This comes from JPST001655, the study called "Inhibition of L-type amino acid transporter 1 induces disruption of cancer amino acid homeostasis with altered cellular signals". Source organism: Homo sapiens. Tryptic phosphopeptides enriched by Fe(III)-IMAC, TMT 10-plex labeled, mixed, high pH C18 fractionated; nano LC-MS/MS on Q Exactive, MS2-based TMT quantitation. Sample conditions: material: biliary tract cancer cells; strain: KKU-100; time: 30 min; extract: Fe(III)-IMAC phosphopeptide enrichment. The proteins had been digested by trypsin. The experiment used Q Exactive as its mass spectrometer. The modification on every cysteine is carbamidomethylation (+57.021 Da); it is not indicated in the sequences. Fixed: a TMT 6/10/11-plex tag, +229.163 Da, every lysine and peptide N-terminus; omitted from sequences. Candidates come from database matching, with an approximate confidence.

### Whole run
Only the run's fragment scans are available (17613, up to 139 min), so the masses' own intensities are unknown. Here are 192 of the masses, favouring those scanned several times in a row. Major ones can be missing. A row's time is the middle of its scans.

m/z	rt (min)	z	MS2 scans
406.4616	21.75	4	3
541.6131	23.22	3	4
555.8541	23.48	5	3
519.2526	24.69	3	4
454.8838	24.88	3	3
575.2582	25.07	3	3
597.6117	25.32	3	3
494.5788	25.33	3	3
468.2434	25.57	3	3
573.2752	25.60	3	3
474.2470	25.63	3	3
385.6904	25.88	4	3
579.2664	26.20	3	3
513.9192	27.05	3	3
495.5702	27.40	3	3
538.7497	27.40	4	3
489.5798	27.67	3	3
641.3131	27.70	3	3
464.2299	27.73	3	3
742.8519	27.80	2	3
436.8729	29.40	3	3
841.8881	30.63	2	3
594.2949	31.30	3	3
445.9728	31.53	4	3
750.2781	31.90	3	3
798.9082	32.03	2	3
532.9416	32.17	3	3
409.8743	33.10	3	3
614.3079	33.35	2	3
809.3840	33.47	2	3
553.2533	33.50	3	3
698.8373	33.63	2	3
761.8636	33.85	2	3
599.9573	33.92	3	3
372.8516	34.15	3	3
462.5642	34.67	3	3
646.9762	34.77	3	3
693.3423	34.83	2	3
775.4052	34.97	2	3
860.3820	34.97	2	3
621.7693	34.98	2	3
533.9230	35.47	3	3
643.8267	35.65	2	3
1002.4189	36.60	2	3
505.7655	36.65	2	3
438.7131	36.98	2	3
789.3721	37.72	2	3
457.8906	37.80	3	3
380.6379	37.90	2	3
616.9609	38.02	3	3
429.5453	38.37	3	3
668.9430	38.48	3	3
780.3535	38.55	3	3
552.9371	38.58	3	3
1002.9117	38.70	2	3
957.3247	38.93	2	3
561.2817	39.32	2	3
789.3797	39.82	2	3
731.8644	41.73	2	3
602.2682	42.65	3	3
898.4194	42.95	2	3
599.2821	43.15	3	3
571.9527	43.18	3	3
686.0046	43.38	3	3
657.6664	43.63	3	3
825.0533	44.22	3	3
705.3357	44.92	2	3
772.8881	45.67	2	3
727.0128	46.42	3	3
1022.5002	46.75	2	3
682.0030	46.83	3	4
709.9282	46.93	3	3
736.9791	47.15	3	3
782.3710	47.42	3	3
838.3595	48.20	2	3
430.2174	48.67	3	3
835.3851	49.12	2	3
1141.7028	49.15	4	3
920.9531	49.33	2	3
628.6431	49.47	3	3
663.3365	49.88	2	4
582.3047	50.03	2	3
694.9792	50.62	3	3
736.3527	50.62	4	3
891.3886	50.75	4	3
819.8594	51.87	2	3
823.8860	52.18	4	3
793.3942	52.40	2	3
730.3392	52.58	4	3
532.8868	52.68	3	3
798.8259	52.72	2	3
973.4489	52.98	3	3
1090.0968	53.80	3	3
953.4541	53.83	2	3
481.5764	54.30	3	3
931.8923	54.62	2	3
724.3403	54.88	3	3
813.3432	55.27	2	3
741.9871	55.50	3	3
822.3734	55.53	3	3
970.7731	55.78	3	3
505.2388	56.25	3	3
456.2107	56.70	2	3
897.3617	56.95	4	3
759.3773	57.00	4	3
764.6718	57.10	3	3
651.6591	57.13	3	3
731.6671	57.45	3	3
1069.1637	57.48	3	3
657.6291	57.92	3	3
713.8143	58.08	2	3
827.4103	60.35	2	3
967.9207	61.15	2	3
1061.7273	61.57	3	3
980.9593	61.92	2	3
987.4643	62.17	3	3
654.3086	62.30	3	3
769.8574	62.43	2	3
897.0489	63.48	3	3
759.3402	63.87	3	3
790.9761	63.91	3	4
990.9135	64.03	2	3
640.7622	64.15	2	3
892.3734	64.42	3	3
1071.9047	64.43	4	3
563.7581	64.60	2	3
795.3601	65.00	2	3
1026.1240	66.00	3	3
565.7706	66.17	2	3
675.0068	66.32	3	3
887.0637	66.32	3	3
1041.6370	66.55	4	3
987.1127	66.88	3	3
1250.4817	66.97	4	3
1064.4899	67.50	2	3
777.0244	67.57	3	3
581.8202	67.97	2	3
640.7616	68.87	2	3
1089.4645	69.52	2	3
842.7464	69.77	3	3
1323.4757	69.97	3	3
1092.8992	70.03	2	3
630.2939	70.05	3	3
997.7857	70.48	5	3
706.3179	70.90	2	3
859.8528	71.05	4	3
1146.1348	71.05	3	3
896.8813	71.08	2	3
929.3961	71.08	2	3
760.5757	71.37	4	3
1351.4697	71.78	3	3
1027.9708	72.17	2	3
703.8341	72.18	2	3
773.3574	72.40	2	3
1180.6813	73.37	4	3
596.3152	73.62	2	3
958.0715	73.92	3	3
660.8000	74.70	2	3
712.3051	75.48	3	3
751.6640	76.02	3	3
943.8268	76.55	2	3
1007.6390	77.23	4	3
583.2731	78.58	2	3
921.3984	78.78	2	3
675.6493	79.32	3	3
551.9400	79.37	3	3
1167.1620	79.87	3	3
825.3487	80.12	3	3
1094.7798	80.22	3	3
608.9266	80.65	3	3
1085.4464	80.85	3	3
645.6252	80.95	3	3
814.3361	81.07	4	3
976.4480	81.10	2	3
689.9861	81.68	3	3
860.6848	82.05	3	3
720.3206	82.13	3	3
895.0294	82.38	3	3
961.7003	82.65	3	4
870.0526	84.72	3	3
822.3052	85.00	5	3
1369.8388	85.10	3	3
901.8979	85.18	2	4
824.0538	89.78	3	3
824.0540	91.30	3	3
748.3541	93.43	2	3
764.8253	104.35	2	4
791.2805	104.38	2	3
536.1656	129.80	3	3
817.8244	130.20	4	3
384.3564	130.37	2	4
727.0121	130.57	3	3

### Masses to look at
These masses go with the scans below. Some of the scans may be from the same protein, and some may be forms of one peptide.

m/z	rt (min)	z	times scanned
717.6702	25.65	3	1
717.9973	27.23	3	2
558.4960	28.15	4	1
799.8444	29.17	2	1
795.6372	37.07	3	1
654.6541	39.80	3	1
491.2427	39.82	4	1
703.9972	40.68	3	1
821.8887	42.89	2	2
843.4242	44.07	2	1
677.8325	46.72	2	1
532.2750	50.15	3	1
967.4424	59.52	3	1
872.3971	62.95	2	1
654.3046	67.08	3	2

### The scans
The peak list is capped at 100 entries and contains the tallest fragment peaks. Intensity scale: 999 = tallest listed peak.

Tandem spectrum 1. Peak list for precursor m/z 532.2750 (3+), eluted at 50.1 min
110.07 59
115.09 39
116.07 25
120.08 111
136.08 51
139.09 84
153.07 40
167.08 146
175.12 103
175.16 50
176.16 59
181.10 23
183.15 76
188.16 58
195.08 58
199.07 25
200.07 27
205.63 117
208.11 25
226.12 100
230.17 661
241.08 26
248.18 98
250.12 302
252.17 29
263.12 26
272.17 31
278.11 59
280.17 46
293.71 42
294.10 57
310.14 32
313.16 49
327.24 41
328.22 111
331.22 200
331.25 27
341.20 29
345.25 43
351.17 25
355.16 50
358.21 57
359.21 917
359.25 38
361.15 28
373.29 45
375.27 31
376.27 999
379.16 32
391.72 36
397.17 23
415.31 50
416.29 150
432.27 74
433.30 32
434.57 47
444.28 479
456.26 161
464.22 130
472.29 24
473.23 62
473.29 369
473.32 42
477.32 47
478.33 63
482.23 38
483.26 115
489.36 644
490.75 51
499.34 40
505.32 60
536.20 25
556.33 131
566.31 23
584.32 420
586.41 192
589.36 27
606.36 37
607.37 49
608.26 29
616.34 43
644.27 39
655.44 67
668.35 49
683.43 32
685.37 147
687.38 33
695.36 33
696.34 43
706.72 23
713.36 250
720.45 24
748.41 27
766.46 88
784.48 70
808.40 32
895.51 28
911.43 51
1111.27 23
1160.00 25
Peaks accounted for: 376.27 [y1 +K]; 489.36 [y2 +L]; 586.41 [y3 +P]; 293.71 [y3^2+]; 359.21 [b1 +E]; 456.26 [b2 +P]; 584.32 [b3 +Q]; 713.36 [b4 +E]; 359.25 [y1-NH3]; 655.44 [y4-H3PO4]; 328.22 [y4-H3PO4^2+]; 784.48 [y5-H3PO4]; 566.31 [b3-H2O]; 695.36 [b4-H2O]; 696.34 [b4-NH3]; 911.43 [b6-H3PO4]; 331.22 [a1]; 556.33 [a3]; 685.37 [a4]; 226.12 [PQ internal]; 355.16 [PQE internal]; 230.17 [whole tag]
Candidate sequences:
1. EPQEES(ph)PLK (confidence 0.99)
From: Bcl-2-associated transcription factor 1 (BCLAF1, Q9NYF8)

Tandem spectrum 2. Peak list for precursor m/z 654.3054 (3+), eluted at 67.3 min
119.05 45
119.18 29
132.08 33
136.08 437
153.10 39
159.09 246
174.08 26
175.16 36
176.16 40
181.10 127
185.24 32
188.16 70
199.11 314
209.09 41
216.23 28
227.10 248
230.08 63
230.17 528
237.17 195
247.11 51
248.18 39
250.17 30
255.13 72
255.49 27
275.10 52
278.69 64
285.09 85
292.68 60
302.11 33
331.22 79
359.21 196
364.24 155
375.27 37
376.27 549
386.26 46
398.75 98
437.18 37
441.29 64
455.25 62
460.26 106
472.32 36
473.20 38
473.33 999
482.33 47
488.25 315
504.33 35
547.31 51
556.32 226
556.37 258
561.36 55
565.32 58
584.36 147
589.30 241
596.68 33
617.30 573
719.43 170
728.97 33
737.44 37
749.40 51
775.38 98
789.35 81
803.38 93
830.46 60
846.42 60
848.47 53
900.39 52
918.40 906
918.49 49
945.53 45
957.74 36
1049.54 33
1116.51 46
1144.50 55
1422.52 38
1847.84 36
Peaks accounted for: 376.27 [y1 +K]; 473.33 [y2 +P]; 237.17 [y2^2+]; 359.21 [b1 +E]; 488.25 [b2 +E]; 617.30 [b3 +E]; 803.38 [b4 +W]; 918.40 [b5 +D]; 1144.50 [b7 +PE]; 556.37 [y3-H3PO4]; 278.69 [y3-H3PO4^2+]; 719.43 [y4-H3PO4]; 848.47 [y5-H3PO4]; 945.53 [y6-H3PO4]; 900.39 [b5-H2O]; 331.22 [a1]; 460.26 [a2]; 589.30 [a3]; 775.38 [a4]; 1116.51 [a7]; 199.11 [PE-CO internal]; 209.09 [PE-H2O internal]; 227.10 [PE internal]; 302.11 [WD internal]; 136.08 [Imm-Y]; 159.09 [Imm-W]; 230.17 [whole tag]
Candidate sequences:
1. EEEWDPEYT(ph)PK (confidence 0.99)
From: Bcl-2-associated transcription factor 1 (BCLAF1, Q9NYF8) (or a close relative)

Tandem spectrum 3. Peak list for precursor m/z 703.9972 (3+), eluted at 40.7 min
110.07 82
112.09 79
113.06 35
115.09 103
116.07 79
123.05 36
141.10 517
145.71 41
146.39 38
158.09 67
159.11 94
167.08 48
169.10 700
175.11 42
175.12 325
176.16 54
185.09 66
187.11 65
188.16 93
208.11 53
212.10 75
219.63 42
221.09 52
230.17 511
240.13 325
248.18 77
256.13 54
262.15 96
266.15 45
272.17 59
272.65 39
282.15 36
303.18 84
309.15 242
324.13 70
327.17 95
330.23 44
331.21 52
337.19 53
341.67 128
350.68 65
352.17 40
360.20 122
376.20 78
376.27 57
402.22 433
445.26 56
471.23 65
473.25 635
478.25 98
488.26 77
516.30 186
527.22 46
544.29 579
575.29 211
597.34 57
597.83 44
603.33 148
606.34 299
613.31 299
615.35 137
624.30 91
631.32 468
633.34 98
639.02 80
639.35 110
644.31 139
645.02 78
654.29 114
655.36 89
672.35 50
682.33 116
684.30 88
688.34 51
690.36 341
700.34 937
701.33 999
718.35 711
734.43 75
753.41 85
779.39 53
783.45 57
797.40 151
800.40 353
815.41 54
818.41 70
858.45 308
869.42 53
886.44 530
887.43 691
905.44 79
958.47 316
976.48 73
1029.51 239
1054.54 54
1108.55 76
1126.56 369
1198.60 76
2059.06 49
Peaks accounted for: 175.12 [y1 +R]; 303.18 [y3 +GA]; 360.20 [y4 +G]; 488.26 [y5 +Q]; 575.29 [y6 +S]; 402.22 [b2 +GD]; 473.25 [b3 +A]; 544.29 [b4 +A]; 631.32 [b5 +S]; 718.35 [b6 +S]; 815.41 [b7 +P]; 886.44 [b8 +A]; 1054.54 [b10 +PA]; 158.09 [y1-NH3]; 471.23 [y5-NH3]; 644.31 [y7-H3PO4]; 701.33 [y8-H3PO4]; 800.40 [y9-H3PO4]; 887.43 [y10-H3PO4]; 958.47 [y11-H3PO4]; 1029.51 [y12-H3PO4]; 1126.56 [y13-H3PO4]; 613.31 [b5-H2O]; 700.34 [b6-H2O]; 797.40 [b7-H2O]; 445.26 [a3]; 516.30 [a4]; 603.33 [a5]; 690.36 [a6]; 858.45 [a8]; 141.10 [PA-CO internal]; 159.11 [SV-CO internal]; 167.08 [SP-H2O internal]; 169.10 [PA internal]; 185.09 [SP internal]; 187.11 [SV internal]; 240.13 [APA internal]; 256.13 [SPA internal]; 266.15 [PAP internal]; 327.17 [PAAS internal]; 337.19 [PAPA internal]; 112.09 [Imm-R-NH3]; 230.17 [whole tag]
Candidate sequences:
1. GDAASSPAPAASVGS(ph)SQGGAR (confidence 0.98)
From: Chromosome transmission fidelity protein 18 homolog (CHTF18, Q8WVB6)

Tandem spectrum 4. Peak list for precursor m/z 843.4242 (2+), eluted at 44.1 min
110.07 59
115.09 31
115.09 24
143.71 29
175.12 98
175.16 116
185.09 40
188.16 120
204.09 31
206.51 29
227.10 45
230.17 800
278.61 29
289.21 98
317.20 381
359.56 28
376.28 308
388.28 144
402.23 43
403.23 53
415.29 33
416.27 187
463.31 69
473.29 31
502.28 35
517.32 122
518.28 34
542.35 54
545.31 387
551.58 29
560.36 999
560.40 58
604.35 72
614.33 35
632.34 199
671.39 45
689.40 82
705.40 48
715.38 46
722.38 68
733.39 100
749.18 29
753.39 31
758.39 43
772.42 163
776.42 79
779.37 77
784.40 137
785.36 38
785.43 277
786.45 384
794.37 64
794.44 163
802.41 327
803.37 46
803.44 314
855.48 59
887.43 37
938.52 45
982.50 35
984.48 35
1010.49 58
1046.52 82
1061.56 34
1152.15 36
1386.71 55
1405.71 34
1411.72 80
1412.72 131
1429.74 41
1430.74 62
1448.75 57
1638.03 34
Peaks accounted for: 376.28 [y1 +K]; 463.31 [y2 +S]; 560.36 [y3 +P]; 689.40 [y4 +E]; 786.45 [y5 +P]; 317.20 [b1 +S]; 416.27 [b2 +V]; 545.31 [b3 +E]; 632.34 [b4 +S]; 733.39 [b5 +T]; 542.35 [y3-H2O]; 671.39 [y4-H2O]; 855.48 [y6-H3PO4]; 614.33 [b4-H2O]; 715.38 [b5-H2O]; 802.41 [b6-H3PO4]; 289.21 [a1]; 388.28 [a2]; 517.32 [a3]; 604.35 [a4]; 705.40 [a5]; 794.44 [parent-H3PO4^2+]; 185.09 [PS internal]; 227.10 [PE internal]; 230.17 [whole tag]
Candidate sequences:
1. SVESTS(ph)PEPSK (confidence 0.99)
From: Protein SON (SON, P18583)

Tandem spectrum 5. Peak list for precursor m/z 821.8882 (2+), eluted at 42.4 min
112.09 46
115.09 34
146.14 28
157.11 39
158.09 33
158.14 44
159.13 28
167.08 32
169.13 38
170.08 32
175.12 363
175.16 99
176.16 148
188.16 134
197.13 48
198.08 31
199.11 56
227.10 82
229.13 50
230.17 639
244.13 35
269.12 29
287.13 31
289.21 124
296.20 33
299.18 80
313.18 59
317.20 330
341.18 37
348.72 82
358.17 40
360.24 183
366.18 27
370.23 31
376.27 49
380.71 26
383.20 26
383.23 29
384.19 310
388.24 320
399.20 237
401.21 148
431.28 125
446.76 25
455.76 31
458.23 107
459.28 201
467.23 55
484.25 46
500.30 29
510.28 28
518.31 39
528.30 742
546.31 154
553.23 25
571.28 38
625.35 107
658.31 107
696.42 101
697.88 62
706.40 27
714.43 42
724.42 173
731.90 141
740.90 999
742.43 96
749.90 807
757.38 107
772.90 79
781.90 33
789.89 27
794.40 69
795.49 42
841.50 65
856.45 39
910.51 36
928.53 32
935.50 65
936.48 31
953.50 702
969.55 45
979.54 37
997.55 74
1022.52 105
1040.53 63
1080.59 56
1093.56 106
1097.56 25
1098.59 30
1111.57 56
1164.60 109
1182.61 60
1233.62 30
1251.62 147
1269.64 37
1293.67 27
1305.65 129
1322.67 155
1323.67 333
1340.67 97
Peaks accounted for: 175.12 [y1 +R]; 401.21 [y3 +PE]; 317.20 [b1 +S]; 388.24 [b2 +A]; 459.28 [b3 +A]; 546.31 [b4 +S]; 742.43 [b6 +PV]; 841.50 [b7 +V]; 928.53 [b8 +S]; 157.11 [y1-H2O]; 158.09 [y1-NH3]; 287.13 [y2-NH3]; 383.20 [y3-H2O]; 384.19 [y3-NH3]; 484.25 [y4-CH4SO]; 370.23 [b2-H2O]; 528.30 [b4-H2O]; 625.35 [b5-H2O]; 724.42 [b6-H2O]; 910.51 [b8-H2O]; 997.55 [b9-H3PO4]; 289.21 [a1]; 360.24 [a2]; 431.28 [a3]; 518.31 [a4]; 714.43 [a6]; 772.90 [parent-H3PO4^2+]; 789.89 [parent-CH4SO^2+]; 296.20 [PVV internal]; 383.23 [SPVV internal]; 112.09 [Imm-R-NH3]; 230.17 [whole tag]
Candidate sequences:
1. SAASPVVSS(ph)M(ox)PER (confidence 0.65)
2. SAASPVVS(ph)SM(ox)PER (confidence 0.35)
From: Protein SON (SON, P18583)

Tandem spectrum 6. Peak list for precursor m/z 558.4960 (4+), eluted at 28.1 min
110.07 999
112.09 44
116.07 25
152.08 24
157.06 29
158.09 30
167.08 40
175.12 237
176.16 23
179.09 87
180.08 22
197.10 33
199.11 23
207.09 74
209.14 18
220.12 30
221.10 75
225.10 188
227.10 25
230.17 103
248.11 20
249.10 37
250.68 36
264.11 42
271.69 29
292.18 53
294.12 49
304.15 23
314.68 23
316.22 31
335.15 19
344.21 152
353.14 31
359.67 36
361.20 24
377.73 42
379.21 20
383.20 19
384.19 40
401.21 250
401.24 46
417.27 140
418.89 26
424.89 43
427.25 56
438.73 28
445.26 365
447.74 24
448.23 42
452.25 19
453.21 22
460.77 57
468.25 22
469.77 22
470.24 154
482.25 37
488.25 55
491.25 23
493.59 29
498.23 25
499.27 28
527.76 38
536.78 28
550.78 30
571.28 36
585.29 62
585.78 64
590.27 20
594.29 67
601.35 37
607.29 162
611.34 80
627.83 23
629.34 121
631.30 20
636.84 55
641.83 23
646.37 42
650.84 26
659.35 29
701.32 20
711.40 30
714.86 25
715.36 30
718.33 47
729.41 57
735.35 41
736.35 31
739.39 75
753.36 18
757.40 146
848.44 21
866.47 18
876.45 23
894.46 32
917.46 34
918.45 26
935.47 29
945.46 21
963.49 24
Peaks accounted for: 175.12 [y1 +R]; 401.21 [y3 +PE]; 353.14 [y5^2+ +HS(ph)]; 344.21 [b1 +N]; 445.26 [b2 +T]; 629.34 [b4 +PS]; 757.40 [b5 +Q]; 894.46 [b6 +H]; 447.74 [b6^2+]; 158.09 [y1-NH3]; 383.20 [y3-H2O]; 384.19 [y3-NH3]; 470.24 [y4-H3PO4]; 607.29 [y5-H3PO4]; 304.15 [y5-H3PO4^2+]; 735.35 [y6-H3PO4]; 848.44 [y7-H3PO4]; 935.47 [y8-H3PO4]; 427.25 [b2-H2O]; 611.34 [b4-H2O]; 739.39 [b5-H2O]; 876.45 [b6-H2O]; 438.73 [b6-H2O^2+]; 963.49 [b7-H3PO4]; 482.25 [b7-H3PO4^2+]; 550.78 [b8-H3PO4^2+]; 594.29 [b9-H3PO4^2+]; 650.84 [b10-H3PO4^2+]; 714.86 [b11-H3PO4^2+]; 316.22 [a1]; 417.27 [a2]; 601.35 [a4]; 729.41 [a5]; 866.47 [a6]; 197.10 [HS-CO internal]; 199.11 [TP internal]; 207.09 [HS-H2O internal]; 225.10 [HS internal]; 227.10 [PE internal]; 379.21 [IQH internal]; 110.07 [Imm-H]; 112.09 [Imm-R-NH3]; 230.17 [whole tag]; 715.36 [b11-H3PO4^2+ isotope]
Candidate sequences:
1. NTPSQHS(ph)HSIQHS(ph)PER (confidence 0.98)
From: Bcl-2-associated transcription factor 1 (BCLAF1, Q9NYF8)

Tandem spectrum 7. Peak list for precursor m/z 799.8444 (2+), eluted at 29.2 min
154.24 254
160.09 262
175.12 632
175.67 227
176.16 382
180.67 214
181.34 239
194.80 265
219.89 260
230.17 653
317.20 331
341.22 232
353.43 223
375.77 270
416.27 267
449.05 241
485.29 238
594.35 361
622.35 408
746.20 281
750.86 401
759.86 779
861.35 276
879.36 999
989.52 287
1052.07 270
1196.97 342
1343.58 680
Peaks accounted for: 175.12 [y1 +R]; 879.36 [y8]; 317.20 [b1 +S]; 416.27 [b2 +V]; 861.35 [y8-H2O]; 485.29 [b3-H3PO4]; 622.35 [b4-H3PO4]; 750.86 [parent-H3PO4^2+]; 230.17 [whole tag]
Candidate sequences:
1. SVS(ph)HPGSCSSER (confidence 0.90)
From: Pleckstrin homology domain-containing family A member 3 (PLEKHA3, Q9HB20)

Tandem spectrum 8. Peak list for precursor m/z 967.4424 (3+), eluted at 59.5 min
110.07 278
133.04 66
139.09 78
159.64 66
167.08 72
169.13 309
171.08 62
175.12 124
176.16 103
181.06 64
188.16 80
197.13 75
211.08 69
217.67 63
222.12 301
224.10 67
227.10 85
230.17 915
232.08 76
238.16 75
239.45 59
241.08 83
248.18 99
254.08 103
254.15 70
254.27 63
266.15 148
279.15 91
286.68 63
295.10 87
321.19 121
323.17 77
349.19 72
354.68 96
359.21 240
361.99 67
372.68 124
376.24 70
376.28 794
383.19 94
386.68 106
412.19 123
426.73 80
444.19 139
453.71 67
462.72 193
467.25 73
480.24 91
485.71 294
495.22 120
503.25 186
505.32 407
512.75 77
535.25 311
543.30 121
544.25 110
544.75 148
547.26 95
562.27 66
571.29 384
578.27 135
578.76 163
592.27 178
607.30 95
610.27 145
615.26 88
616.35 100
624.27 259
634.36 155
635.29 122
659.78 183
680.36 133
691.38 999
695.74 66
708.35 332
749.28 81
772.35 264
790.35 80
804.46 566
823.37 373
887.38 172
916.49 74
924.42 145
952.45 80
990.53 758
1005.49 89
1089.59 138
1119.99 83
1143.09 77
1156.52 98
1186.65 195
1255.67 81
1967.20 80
Peaks accounted for: 376.28 [y1 +K]; 505.32 [y2 +E]; 634.36 [y3 +E]; 691.38 [y4 +G]; 804.46 [y5 +I]; 467.25 [y6^2+ +E]; 990.53 [y7 +G]; 1089.59 [y8 +V]; 1186.65 [y9 +P]; 359.21 [b1 +E]; 635.29 [b3 +M(ox)E]; 772.35 [b4 +H]; 386.68 [b4^2+]; 887.38 [b5 +N(deam)]; 444.19 [b5^2+]; 616.35 [y3-H2O]; 916.49 [y6-NH3]; 1255.67 [y10-H2O]; 571.29 [b3-CH4SO]; 708.35 [b4-CH4SO]; 823.37 [b5-CH4SO]; 485.71 [b6-H3PO4^2+]; 535.25 [b7-H3PO4^2+]; 615.26 [b8-H3PO4^2+]; 607.30 [a3]; 169.13 [PV-CO internal]; 197.13 [PV internal]; 232.08 [CA internal]; 254.15 [PVG internal]; 383.19 [PVGE internal]; 110.07 [Imm-H]; 133.04 [Imm-C(cam)]; 230.17 [whole tag]
Candidate sequences:
1. EM(ox)EHN(deam)T(ph)VCAAGTSPVGEIGEEK (confidence 0.90)
From: Protein SON (SON, P18583)

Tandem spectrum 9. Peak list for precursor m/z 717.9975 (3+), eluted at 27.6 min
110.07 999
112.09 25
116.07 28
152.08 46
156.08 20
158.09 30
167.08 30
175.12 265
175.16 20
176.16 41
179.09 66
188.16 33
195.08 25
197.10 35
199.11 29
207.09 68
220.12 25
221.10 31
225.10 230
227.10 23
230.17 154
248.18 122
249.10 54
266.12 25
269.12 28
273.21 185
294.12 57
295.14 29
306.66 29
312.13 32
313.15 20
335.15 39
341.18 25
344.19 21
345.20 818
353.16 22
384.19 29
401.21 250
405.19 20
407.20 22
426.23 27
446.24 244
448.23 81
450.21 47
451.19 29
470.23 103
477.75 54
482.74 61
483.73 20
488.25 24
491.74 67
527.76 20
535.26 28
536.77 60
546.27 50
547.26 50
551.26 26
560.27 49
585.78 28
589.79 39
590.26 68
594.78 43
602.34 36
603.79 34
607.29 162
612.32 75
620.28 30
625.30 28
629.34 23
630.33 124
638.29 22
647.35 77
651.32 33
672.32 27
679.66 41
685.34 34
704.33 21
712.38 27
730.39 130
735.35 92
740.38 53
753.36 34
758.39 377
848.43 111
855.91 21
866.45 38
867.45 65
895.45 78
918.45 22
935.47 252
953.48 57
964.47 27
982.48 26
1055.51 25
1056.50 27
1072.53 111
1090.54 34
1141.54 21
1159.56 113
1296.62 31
Peaks accounted for: 175.12 [y1 +R]; 401.21 [y3 +PE]; 488.25 [y4 +S]; 625.30 [y5 +H]; 753.36 [y6 +Q]; 866.45 [y7 +I]; 953.48 [y8 +S]; 1090.54 [y9 +H]; 345.20 [b1 +N(deam)]; 158.09 [y1-NH3]; 384.19 [y3-NH3]; 470.23 [y4-H2O]; 607.29 [y5-H2O]; 735.35 [y6-H2O]; 848.43 [y7-H2O]; 935.47 [y8-H2O]; 1072.53 [y9-H2O]; 536.77 [y9-H2O^2+]; 1159.56 [y10-H2O]; 1296.62 [y11-H2O]; 612.32 [b4-H3PO4]; 740.38 [b5-H3PO4]; 964.47 [b7-H3PO4]; 482.74 [b7-H3PO4^2+]; 551.26 [b8-H3PO4^2+]; 594.78 [b9-H3PO4^2+]; 651.32 [b10-H3PO4^2+]; 685.34 [parent-H3PO4^3+]; 197.10 [HS-CO internal]; 199.11 [PE-CO internal]; 207.09 [HS-H2O internal]; 225.10 [HS internal]; 227.10 [PE internal]; 266.12 [QH internal]; 294.12 [SHS-H2O internal]; 295.14 [PSQ-H2O internal]; 312.13 [SHS internal]; 313.15 [PSQ internal]; 335.15 [SQH-H2O internal]; 353.16 [SQH internal]; 450.21 [PSQH internal]; 451.19 [HSPE internal]; 110.07 [Imm-H]; 112.09 [Imm-R-NH3]; 230.17 [whole tag]
Candidate sequences:
1. N(deam)T(ph)PSQHSHSIQHSPER (confidence 0.90)
From: Bcl-2-associated transcription factor 1 (BCLAF1, Q9NYF8)

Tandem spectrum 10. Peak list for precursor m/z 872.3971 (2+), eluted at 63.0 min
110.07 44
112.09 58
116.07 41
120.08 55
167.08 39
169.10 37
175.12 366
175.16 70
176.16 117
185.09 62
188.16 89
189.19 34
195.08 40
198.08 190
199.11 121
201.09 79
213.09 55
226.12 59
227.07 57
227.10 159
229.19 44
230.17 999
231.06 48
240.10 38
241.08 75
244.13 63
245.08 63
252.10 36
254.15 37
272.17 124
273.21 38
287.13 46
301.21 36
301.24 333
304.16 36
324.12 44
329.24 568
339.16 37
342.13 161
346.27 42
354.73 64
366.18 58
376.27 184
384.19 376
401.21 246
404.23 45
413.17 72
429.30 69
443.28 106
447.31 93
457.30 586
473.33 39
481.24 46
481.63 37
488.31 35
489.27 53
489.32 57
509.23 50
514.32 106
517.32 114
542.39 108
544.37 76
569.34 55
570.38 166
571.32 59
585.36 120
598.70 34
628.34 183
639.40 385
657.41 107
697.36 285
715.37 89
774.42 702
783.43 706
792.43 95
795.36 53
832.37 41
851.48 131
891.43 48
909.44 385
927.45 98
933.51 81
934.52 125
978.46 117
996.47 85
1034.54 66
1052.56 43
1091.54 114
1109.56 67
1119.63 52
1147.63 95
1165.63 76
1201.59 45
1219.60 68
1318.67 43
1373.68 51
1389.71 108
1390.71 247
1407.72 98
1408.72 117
Peaks accounted for: 175.12 [y1 +R]; 304.16 [y2 +E]; 401.21 [y3 +P]; 571.32 [y5 +GL]; 628.34 [y6 +G]; 329.24 [b1 +V]; 457.30 [b2 +Q]; 570.38 [b3 +I]; 287.13 [y2-NH3]; 384.19 [y3-NH3]; 697.36 [y7-H3PO4]; 909.44 [y9-H3PO4]; 639.40 [b4-H3PO4]; 851.48 [b6-H3PO4]; 301.24 [a1]; 429.30 [a2]; 542.39 [a3]; 112.09 [Imm-R-NH3]; 230.17 [whole tag]
Candidate sequences:
1. VQIS(ph)PDS(ph)GGLPER (confidence 0.99)
From: Far upstream element-binding protein 2 (KHSRP, Q92945)

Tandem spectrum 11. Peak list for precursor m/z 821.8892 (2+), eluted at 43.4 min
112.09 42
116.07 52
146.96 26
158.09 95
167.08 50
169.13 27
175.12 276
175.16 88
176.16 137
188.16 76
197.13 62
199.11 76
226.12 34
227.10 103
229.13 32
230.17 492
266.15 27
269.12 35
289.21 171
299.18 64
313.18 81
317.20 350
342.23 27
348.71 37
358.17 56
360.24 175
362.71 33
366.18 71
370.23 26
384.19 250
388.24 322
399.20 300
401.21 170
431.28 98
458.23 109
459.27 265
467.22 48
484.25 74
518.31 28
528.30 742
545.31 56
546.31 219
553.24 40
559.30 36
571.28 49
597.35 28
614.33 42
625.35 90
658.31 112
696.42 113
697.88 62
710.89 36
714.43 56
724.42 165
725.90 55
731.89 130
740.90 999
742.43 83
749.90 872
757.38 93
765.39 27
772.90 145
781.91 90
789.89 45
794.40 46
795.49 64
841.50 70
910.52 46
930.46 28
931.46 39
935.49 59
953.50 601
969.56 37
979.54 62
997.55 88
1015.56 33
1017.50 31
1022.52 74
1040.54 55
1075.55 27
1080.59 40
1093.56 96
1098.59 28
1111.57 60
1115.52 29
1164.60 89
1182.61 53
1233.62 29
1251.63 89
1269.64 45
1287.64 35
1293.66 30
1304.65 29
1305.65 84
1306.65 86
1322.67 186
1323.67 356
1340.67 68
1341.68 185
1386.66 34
Peaks accounted for: 175.12 [y1 +R]; 401.21 [y3 +PE]; 317.20 [b1 +S]; 388.24 [b2 +A]; 459.27 [b3 +A]; 546.31 [b4 +S]; 742.43 [b6 +PV]; 841.50 [b7 +V]; 158.09 [y1-NH3]; 384.19 [y3-NH3]; 484.25 [y4-CH4SO]; 571.28 [y5-CH4SO]; 370.23 [b2-H2O]; 528.30 [b4-H2O]; 625.35 [b5-H2O]; 724.42 [b6-H2O]; 910.52 [b8-H3PO4]; 997.55 [b9-H3PO4]; 289.21 [a1]; 360.24 [a2]; 431.28 [a3]; 518.31 [a4]; 714.43 [a6]; 772.90 [parent-H3PO4^2+]; 789.89 [parent-CH4SO^2+]; 112.09 [Imm-R-NH3]; 230.17 [whole tag]
Candidate sequences:
1. SAASPVVS(ph)SM(ox)PER (confidence 0.70)
2. SAAS(ph)PVVSSM(ox)PER (confidence 0.20)
3. SAASPVVSS(ph)M(ox)PER (confidence 0.10)
From: Protein SON (SON, P18583)

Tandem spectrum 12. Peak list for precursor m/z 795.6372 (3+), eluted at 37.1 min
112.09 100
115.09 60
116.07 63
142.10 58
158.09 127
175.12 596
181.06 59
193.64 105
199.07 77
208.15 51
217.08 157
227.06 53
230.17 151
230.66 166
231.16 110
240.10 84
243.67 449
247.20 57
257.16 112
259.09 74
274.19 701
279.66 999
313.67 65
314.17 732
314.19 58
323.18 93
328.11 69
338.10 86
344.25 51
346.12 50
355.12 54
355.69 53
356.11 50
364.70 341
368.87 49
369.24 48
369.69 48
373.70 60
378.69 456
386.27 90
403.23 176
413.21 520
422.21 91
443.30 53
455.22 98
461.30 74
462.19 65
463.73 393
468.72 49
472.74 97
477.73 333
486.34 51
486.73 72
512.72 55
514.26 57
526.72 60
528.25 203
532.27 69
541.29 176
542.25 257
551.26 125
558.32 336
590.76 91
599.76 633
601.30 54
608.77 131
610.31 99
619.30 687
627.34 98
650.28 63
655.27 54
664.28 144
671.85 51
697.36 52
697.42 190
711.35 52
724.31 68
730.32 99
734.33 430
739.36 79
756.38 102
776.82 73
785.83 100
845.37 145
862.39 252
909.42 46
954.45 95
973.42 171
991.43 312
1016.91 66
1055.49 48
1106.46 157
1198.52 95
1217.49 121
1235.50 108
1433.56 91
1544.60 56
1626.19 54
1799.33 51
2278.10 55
Peaks accounted for: 175.12 [y1 +R]; 274.19 [y2 +V]; 403.23 [y3 +E]; 532.27 [y4 +E]; 619.30 [y5 +S]; 734.33 [y6 +D]; 862.39 [y7 +Q]; 991.43 [y8 +E]; 1106.46 [y9 +D]; 1235.50 [y10 +E]; 386.27 [b1 +R]; 193.64 [b1^2+]; 443.30 [b2 +G]; 558.32 [b3 +D]; 279.66 [b3^2+]; 158.09 [y1-NH3]; 257.16 [y2-NH3]; 514.26 [y4-H2O]; 601.30 [y5-H2O]; 845.37 [y7-NH3]; 973.42 [y8-H2O]; 1217.49 [y10-H2O]; 1433.56 [y12-H3PO4]; 541.29 [b3-NH3]; 627.34 [b4-H3PO4]; 314.17 [b4-H3PO4^2+]; 756.38 [b5-H3PO4]; 378.69 [b5-H3PO4^2+]; 462.19 [b6-H3PO4^2+]; 526.72 [b7-H3PO4^2+]; 199.07 [SE-H2O internal]; 217.08 [SE internal]; 259.09 [EE internal]; 328.11 [SEE-H2O internal]; 346.12 [SEE internal]; 112.09 [Imm-R-NH3]; 230.17 [whole tag]
Candidate sequences:
1. RGDS(ph)ES(ph)EEDEQDSEEVR (confidence 0.99)
From: Splicing factor C9orf78 (C9orf78, Q9NZ63)

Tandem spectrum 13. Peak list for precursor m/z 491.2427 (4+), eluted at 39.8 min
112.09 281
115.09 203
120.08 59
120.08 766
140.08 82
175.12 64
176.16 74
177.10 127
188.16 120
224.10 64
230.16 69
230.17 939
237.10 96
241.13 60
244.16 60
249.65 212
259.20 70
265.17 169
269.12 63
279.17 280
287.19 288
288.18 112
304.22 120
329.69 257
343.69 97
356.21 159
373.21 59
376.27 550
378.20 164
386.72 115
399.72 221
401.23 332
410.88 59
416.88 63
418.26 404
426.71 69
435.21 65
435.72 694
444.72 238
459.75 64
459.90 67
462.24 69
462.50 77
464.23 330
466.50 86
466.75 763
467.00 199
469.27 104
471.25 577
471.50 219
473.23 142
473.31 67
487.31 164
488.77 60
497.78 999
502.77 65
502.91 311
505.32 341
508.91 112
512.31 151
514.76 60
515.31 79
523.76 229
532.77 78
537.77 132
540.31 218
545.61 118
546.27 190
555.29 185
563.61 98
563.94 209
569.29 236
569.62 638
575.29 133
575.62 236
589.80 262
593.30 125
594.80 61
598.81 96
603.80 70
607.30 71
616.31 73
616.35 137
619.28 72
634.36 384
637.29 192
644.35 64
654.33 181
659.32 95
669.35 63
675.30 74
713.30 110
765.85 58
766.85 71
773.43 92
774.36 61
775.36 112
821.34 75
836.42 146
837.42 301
Peaks accounted for: 376.27 [y1 +K]; 505.32 [y2 +E]; 634.36 [y3 +E]; 469.27 [y5^2+ +FR]; 497.78 [y6^2+ +G]; 555.29 [y7^2+ +D]; 287.19 [b1 +G]; 401.23 [b2 +N]; 279.17 [b3^2+ +R]; 343.69 [b4^2+ +E]; 487.31 [y2-H2O]; 244.16 [y2-H2O^2+]; 616.35 [y3-H2O]; 773.43 [y4-NH3]; 488.77 [y6-H2O^2+]; 589.80 [y8-H3PO4^2+]; 654.33 [y9-H3PO4^2+]; 540.31 [b3-NH3]; 669.35 [b4-NH3]; 378.20 [b5-H3PO4^2+]; 435.72 [b6-H3PO4^2+]; 464.23 [b7-H3PO4^2+]; 259.20 [a1]; 466.75 [parent-H3PO4^4+]; 112.09 [Imm-R-NH3]; 120.08 [Imm-F]; 230.17 [whole tag]; 467.00 [parent-H3PO4^4+ isotope]
Candidate sequences:
1. GNRES(ph)DGFREEK (confidence 0.99)
From: Bcl-2-associated transcription factor 1 (BCLAF1, Q9NYF8)

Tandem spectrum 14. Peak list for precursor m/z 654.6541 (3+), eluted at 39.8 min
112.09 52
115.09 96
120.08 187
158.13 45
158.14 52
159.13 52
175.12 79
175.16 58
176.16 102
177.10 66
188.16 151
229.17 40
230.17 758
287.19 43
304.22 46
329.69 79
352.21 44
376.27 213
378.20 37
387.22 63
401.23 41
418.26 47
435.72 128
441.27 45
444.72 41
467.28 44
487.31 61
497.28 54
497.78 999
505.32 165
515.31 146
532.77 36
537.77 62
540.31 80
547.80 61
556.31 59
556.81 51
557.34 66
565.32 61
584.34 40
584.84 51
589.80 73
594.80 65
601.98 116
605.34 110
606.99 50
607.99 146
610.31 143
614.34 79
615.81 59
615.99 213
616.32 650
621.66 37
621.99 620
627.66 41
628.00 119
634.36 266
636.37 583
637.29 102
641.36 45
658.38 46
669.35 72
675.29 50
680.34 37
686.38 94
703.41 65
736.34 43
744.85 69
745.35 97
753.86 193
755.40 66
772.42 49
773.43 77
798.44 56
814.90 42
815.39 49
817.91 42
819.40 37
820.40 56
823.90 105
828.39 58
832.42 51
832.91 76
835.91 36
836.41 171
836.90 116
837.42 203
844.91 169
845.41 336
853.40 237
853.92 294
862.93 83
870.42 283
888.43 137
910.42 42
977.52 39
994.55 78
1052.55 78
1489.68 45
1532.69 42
The same neutral mass as scan 13, at another charge and at about the same time. The peaks in common include scan 13's b1, b2, y1, y2, y3 and y6^2+.
Peaks accounted for: 376.27 [y1 +K]; 505.32 [y2 +E]; 634.36 [y3 +E]; 994.55 [y6 +GFR]; 497.78 [y6^2+]; 287.19 [b1 +G]; 401.23 [b2 +N]; 557.34 [b3 +R]; 686.38 [b4 +E]; 487.31 [y2-H2O]; 773.43 [y4-NH3]; 387.22 [y4-NH3^2+]; 977.52 [y6-NH3]; 589.80 [y8-H3PO4^2+]; 540.31 [b3-NH3]; 669.35 [b4-NH3]; 755.40 [b5-H3PO4]; 378.20 [b5-H3PO4^2+]; 870.42 [b6-H3PO4]; 435.72 [b6-H3PO4^2+]; 615.81 [b9-H3PO4^2+]; 680.34 [b10-H3PO4^2+]; 744.85 [b11-H3PO4^2+]; 658.38 [a4]; 621.99 [parent-H3PO4^3+]; 112.09 [Imm-R-NH3]; 120.08 [Imm-F]; 230.17 [whole tag]
Candidate sequences:
1. GNRES(ph)DGFREEK (confidence 0.99)
From: Bcl-2-associated transcription factor 1 (BCLAF1, Q9NYF8)

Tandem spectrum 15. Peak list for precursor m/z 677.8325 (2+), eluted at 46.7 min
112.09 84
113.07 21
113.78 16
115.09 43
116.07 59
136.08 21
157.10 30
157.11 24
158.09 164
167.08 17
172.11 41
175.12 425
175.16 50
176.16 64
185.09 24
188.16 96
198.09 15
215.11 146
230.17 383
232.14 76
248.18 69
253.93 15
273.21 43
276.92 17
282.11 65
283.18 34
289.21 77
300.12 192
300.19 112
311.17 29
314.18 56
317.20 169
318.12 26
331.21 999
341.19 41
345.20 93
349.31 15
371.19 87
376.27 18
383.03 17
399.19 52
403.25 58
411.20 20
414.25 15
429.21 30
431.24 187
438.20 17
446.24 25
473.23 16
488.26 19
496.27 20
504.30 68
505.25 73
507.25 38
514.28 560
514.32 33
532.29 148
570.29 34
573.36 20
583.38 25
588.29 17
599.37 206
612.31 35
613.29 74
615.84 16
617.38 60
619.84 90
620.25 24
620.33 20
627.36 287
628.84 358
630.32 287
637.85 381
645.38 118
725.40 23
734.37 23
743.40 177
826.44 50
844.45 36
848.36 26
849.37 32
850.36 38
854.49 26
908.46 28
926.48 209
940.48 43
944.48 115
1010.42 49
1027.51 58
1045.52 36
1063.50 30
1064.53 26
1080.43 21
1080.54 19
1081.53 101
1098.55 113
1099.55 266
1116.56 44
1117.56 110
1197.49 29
Peaks accounted for: 175.12 [y1 +R]; 232.14 [y2 +G]; 331.21 [y3 +V]; 446.24 [y4 +D]; 630.32 [y6 +PS]; 743.40 [y7 +L]; 317.20 [b1 +S]; 431.24 [b2 +N]; 157.11 [y1-H2O]; 158.09 [y1-NH3]; 215.11 [y2-NH3]; 314.18 [y3-NH3]; 429.21 [y4-NH3]; 612.31 [y6-H2O]; 613.29 [y6-NH3]; 725.40 [y7-H2O]; 826.44 [y8-H3PO4]; 940.48 [y9-H3PO4]; 514.28 [b3-H3PO4]; 627.36 [b4-H3PO4]; 926.48 [b7-H3PO4]; 289.21 [a1]; 403.25 [a2]; 628.84 [parent-H3PO4^2+]; 157.10 [VG internal]; 167.08 [PS-H2O internal]; 185.09 [PS internal]; 282.11 [PSD-H2O internal]; 300.12 [PSD internal]; 399.19 [PSDV internal]; 112.09 [Imm-R-NH3]; 230.17 [whole tag]
Candidate sequences:
1. SNT(ph)LPSDVGR (confidence 0.85)
2. SNTLPS(ph)DVGR (confidence 0.10)
From: Glutamate receptor-interacting protein 1 (GRIP1, Q9Y3R0)

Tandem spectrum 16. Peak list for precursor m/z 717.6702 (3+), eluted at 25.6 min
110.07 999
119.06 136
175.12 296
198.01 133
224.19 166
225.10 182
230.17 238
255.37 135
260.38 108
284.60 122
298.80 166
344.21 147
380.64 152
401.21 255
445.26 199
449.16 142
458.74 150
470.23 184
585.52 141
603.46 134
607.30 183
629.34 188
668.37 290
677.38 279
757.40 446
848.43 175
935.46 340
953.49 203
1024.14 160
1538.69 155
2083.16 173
Compared with scan 6, the neutral mass is about 79.97 Da lighter. Recurring here: scan 6's b1, b2, b4, b5, y1 and y3.
Peaks accounted for: 175.12 [y1 +R]; 401.21 [y3 +PE]; 344.21 [b1 +N]; 445.26 [b2 +T]; 629.34 [b4 +PS]; 757.40 [b5 +Q]; 470.23 [y4-H3PO4]; 607.30 [y5-H3PO4]; 848.43 [y7-H3PO4]; 935.46 [y8-H3PO4]; 225.10 [HS internal]; 110.07 [Imm-H]; 230.17 [whole tag]
Candidate sequences:
1. NTPSQHSHSIQHS(ph)PER (confidence 0.99)
From: Bcl-2-associated transcription factor 1 (BCLAF1, Q9NYF8)

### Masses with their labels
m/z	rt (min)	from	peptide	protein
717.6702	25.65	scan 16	NTPSQHSHSIQHS(ph)PER	BCLAF1
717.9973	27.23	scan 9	N(deam)T(ph)PSQHSHSIQHSPER	BCLAF1
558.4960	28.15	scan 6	NTPSQHS(ph)HSIQHS(ph)PER	BCLAF1
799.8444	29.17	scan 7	SVS(ph)HPGSCSSER	PLEKHA3
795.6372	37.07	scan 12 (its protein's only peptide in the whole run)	RGDS(ph)ES(ph)EEDEQDSEEVR	C9orf78 (rests on one peptide)
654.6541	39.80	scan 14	GNRES(ph)DGFREEK	BCLAF1
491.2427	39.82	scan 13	GNRES(ph)DGFREEK	BCLAF1
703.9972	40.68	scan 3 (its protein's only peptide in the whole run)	GDAASSPAPAASVGS(ph)SQGGAR	CHTF18 (rests on one peptide)
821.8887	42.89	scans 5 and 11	SAASPVVS(ph)SM(ox)PER (site uncertain)	SON
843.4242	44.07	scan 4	SVESTS(ph)PEPSK	SON
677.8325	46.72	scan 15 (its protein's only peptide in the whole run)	SNT(ph)LPSDVGR (site uncertain)	GRIP1 (rests on one peptide)
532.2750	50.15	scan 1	EPQEES(ph)PLK	BCLAF1
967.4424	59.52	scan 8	EM(ox)EHN(deam)T(ph)VCAAGTSPVGEIGEEK	SON
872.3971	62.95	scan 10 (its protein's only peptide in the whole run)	VQIS(ph)PDS(ph)GGLPER	KHSRP (rests on one peptide)
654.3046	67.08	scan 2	EEEWDPEYT(ph)PK	BCLAF1 (or a close relative)

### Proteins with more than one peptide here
- Scans 1, 2, 6, 9, 13, 14 and 16: 4 peptides of Bcl-2-associated transcription factor 1 (BCLAF1, Q9NYF8). These scans cover residues 172-180, 256-271, 446-457 and 832-842 of its 920 residues. 1 of the peptides could also come from a close relative.
- Scans 4, 5, 8 and 11: 3 peptides of Protein SON (SON, P18583). These scans cover residues 278-288, 1544-1565 and 1766-1778 of its 2426 residues.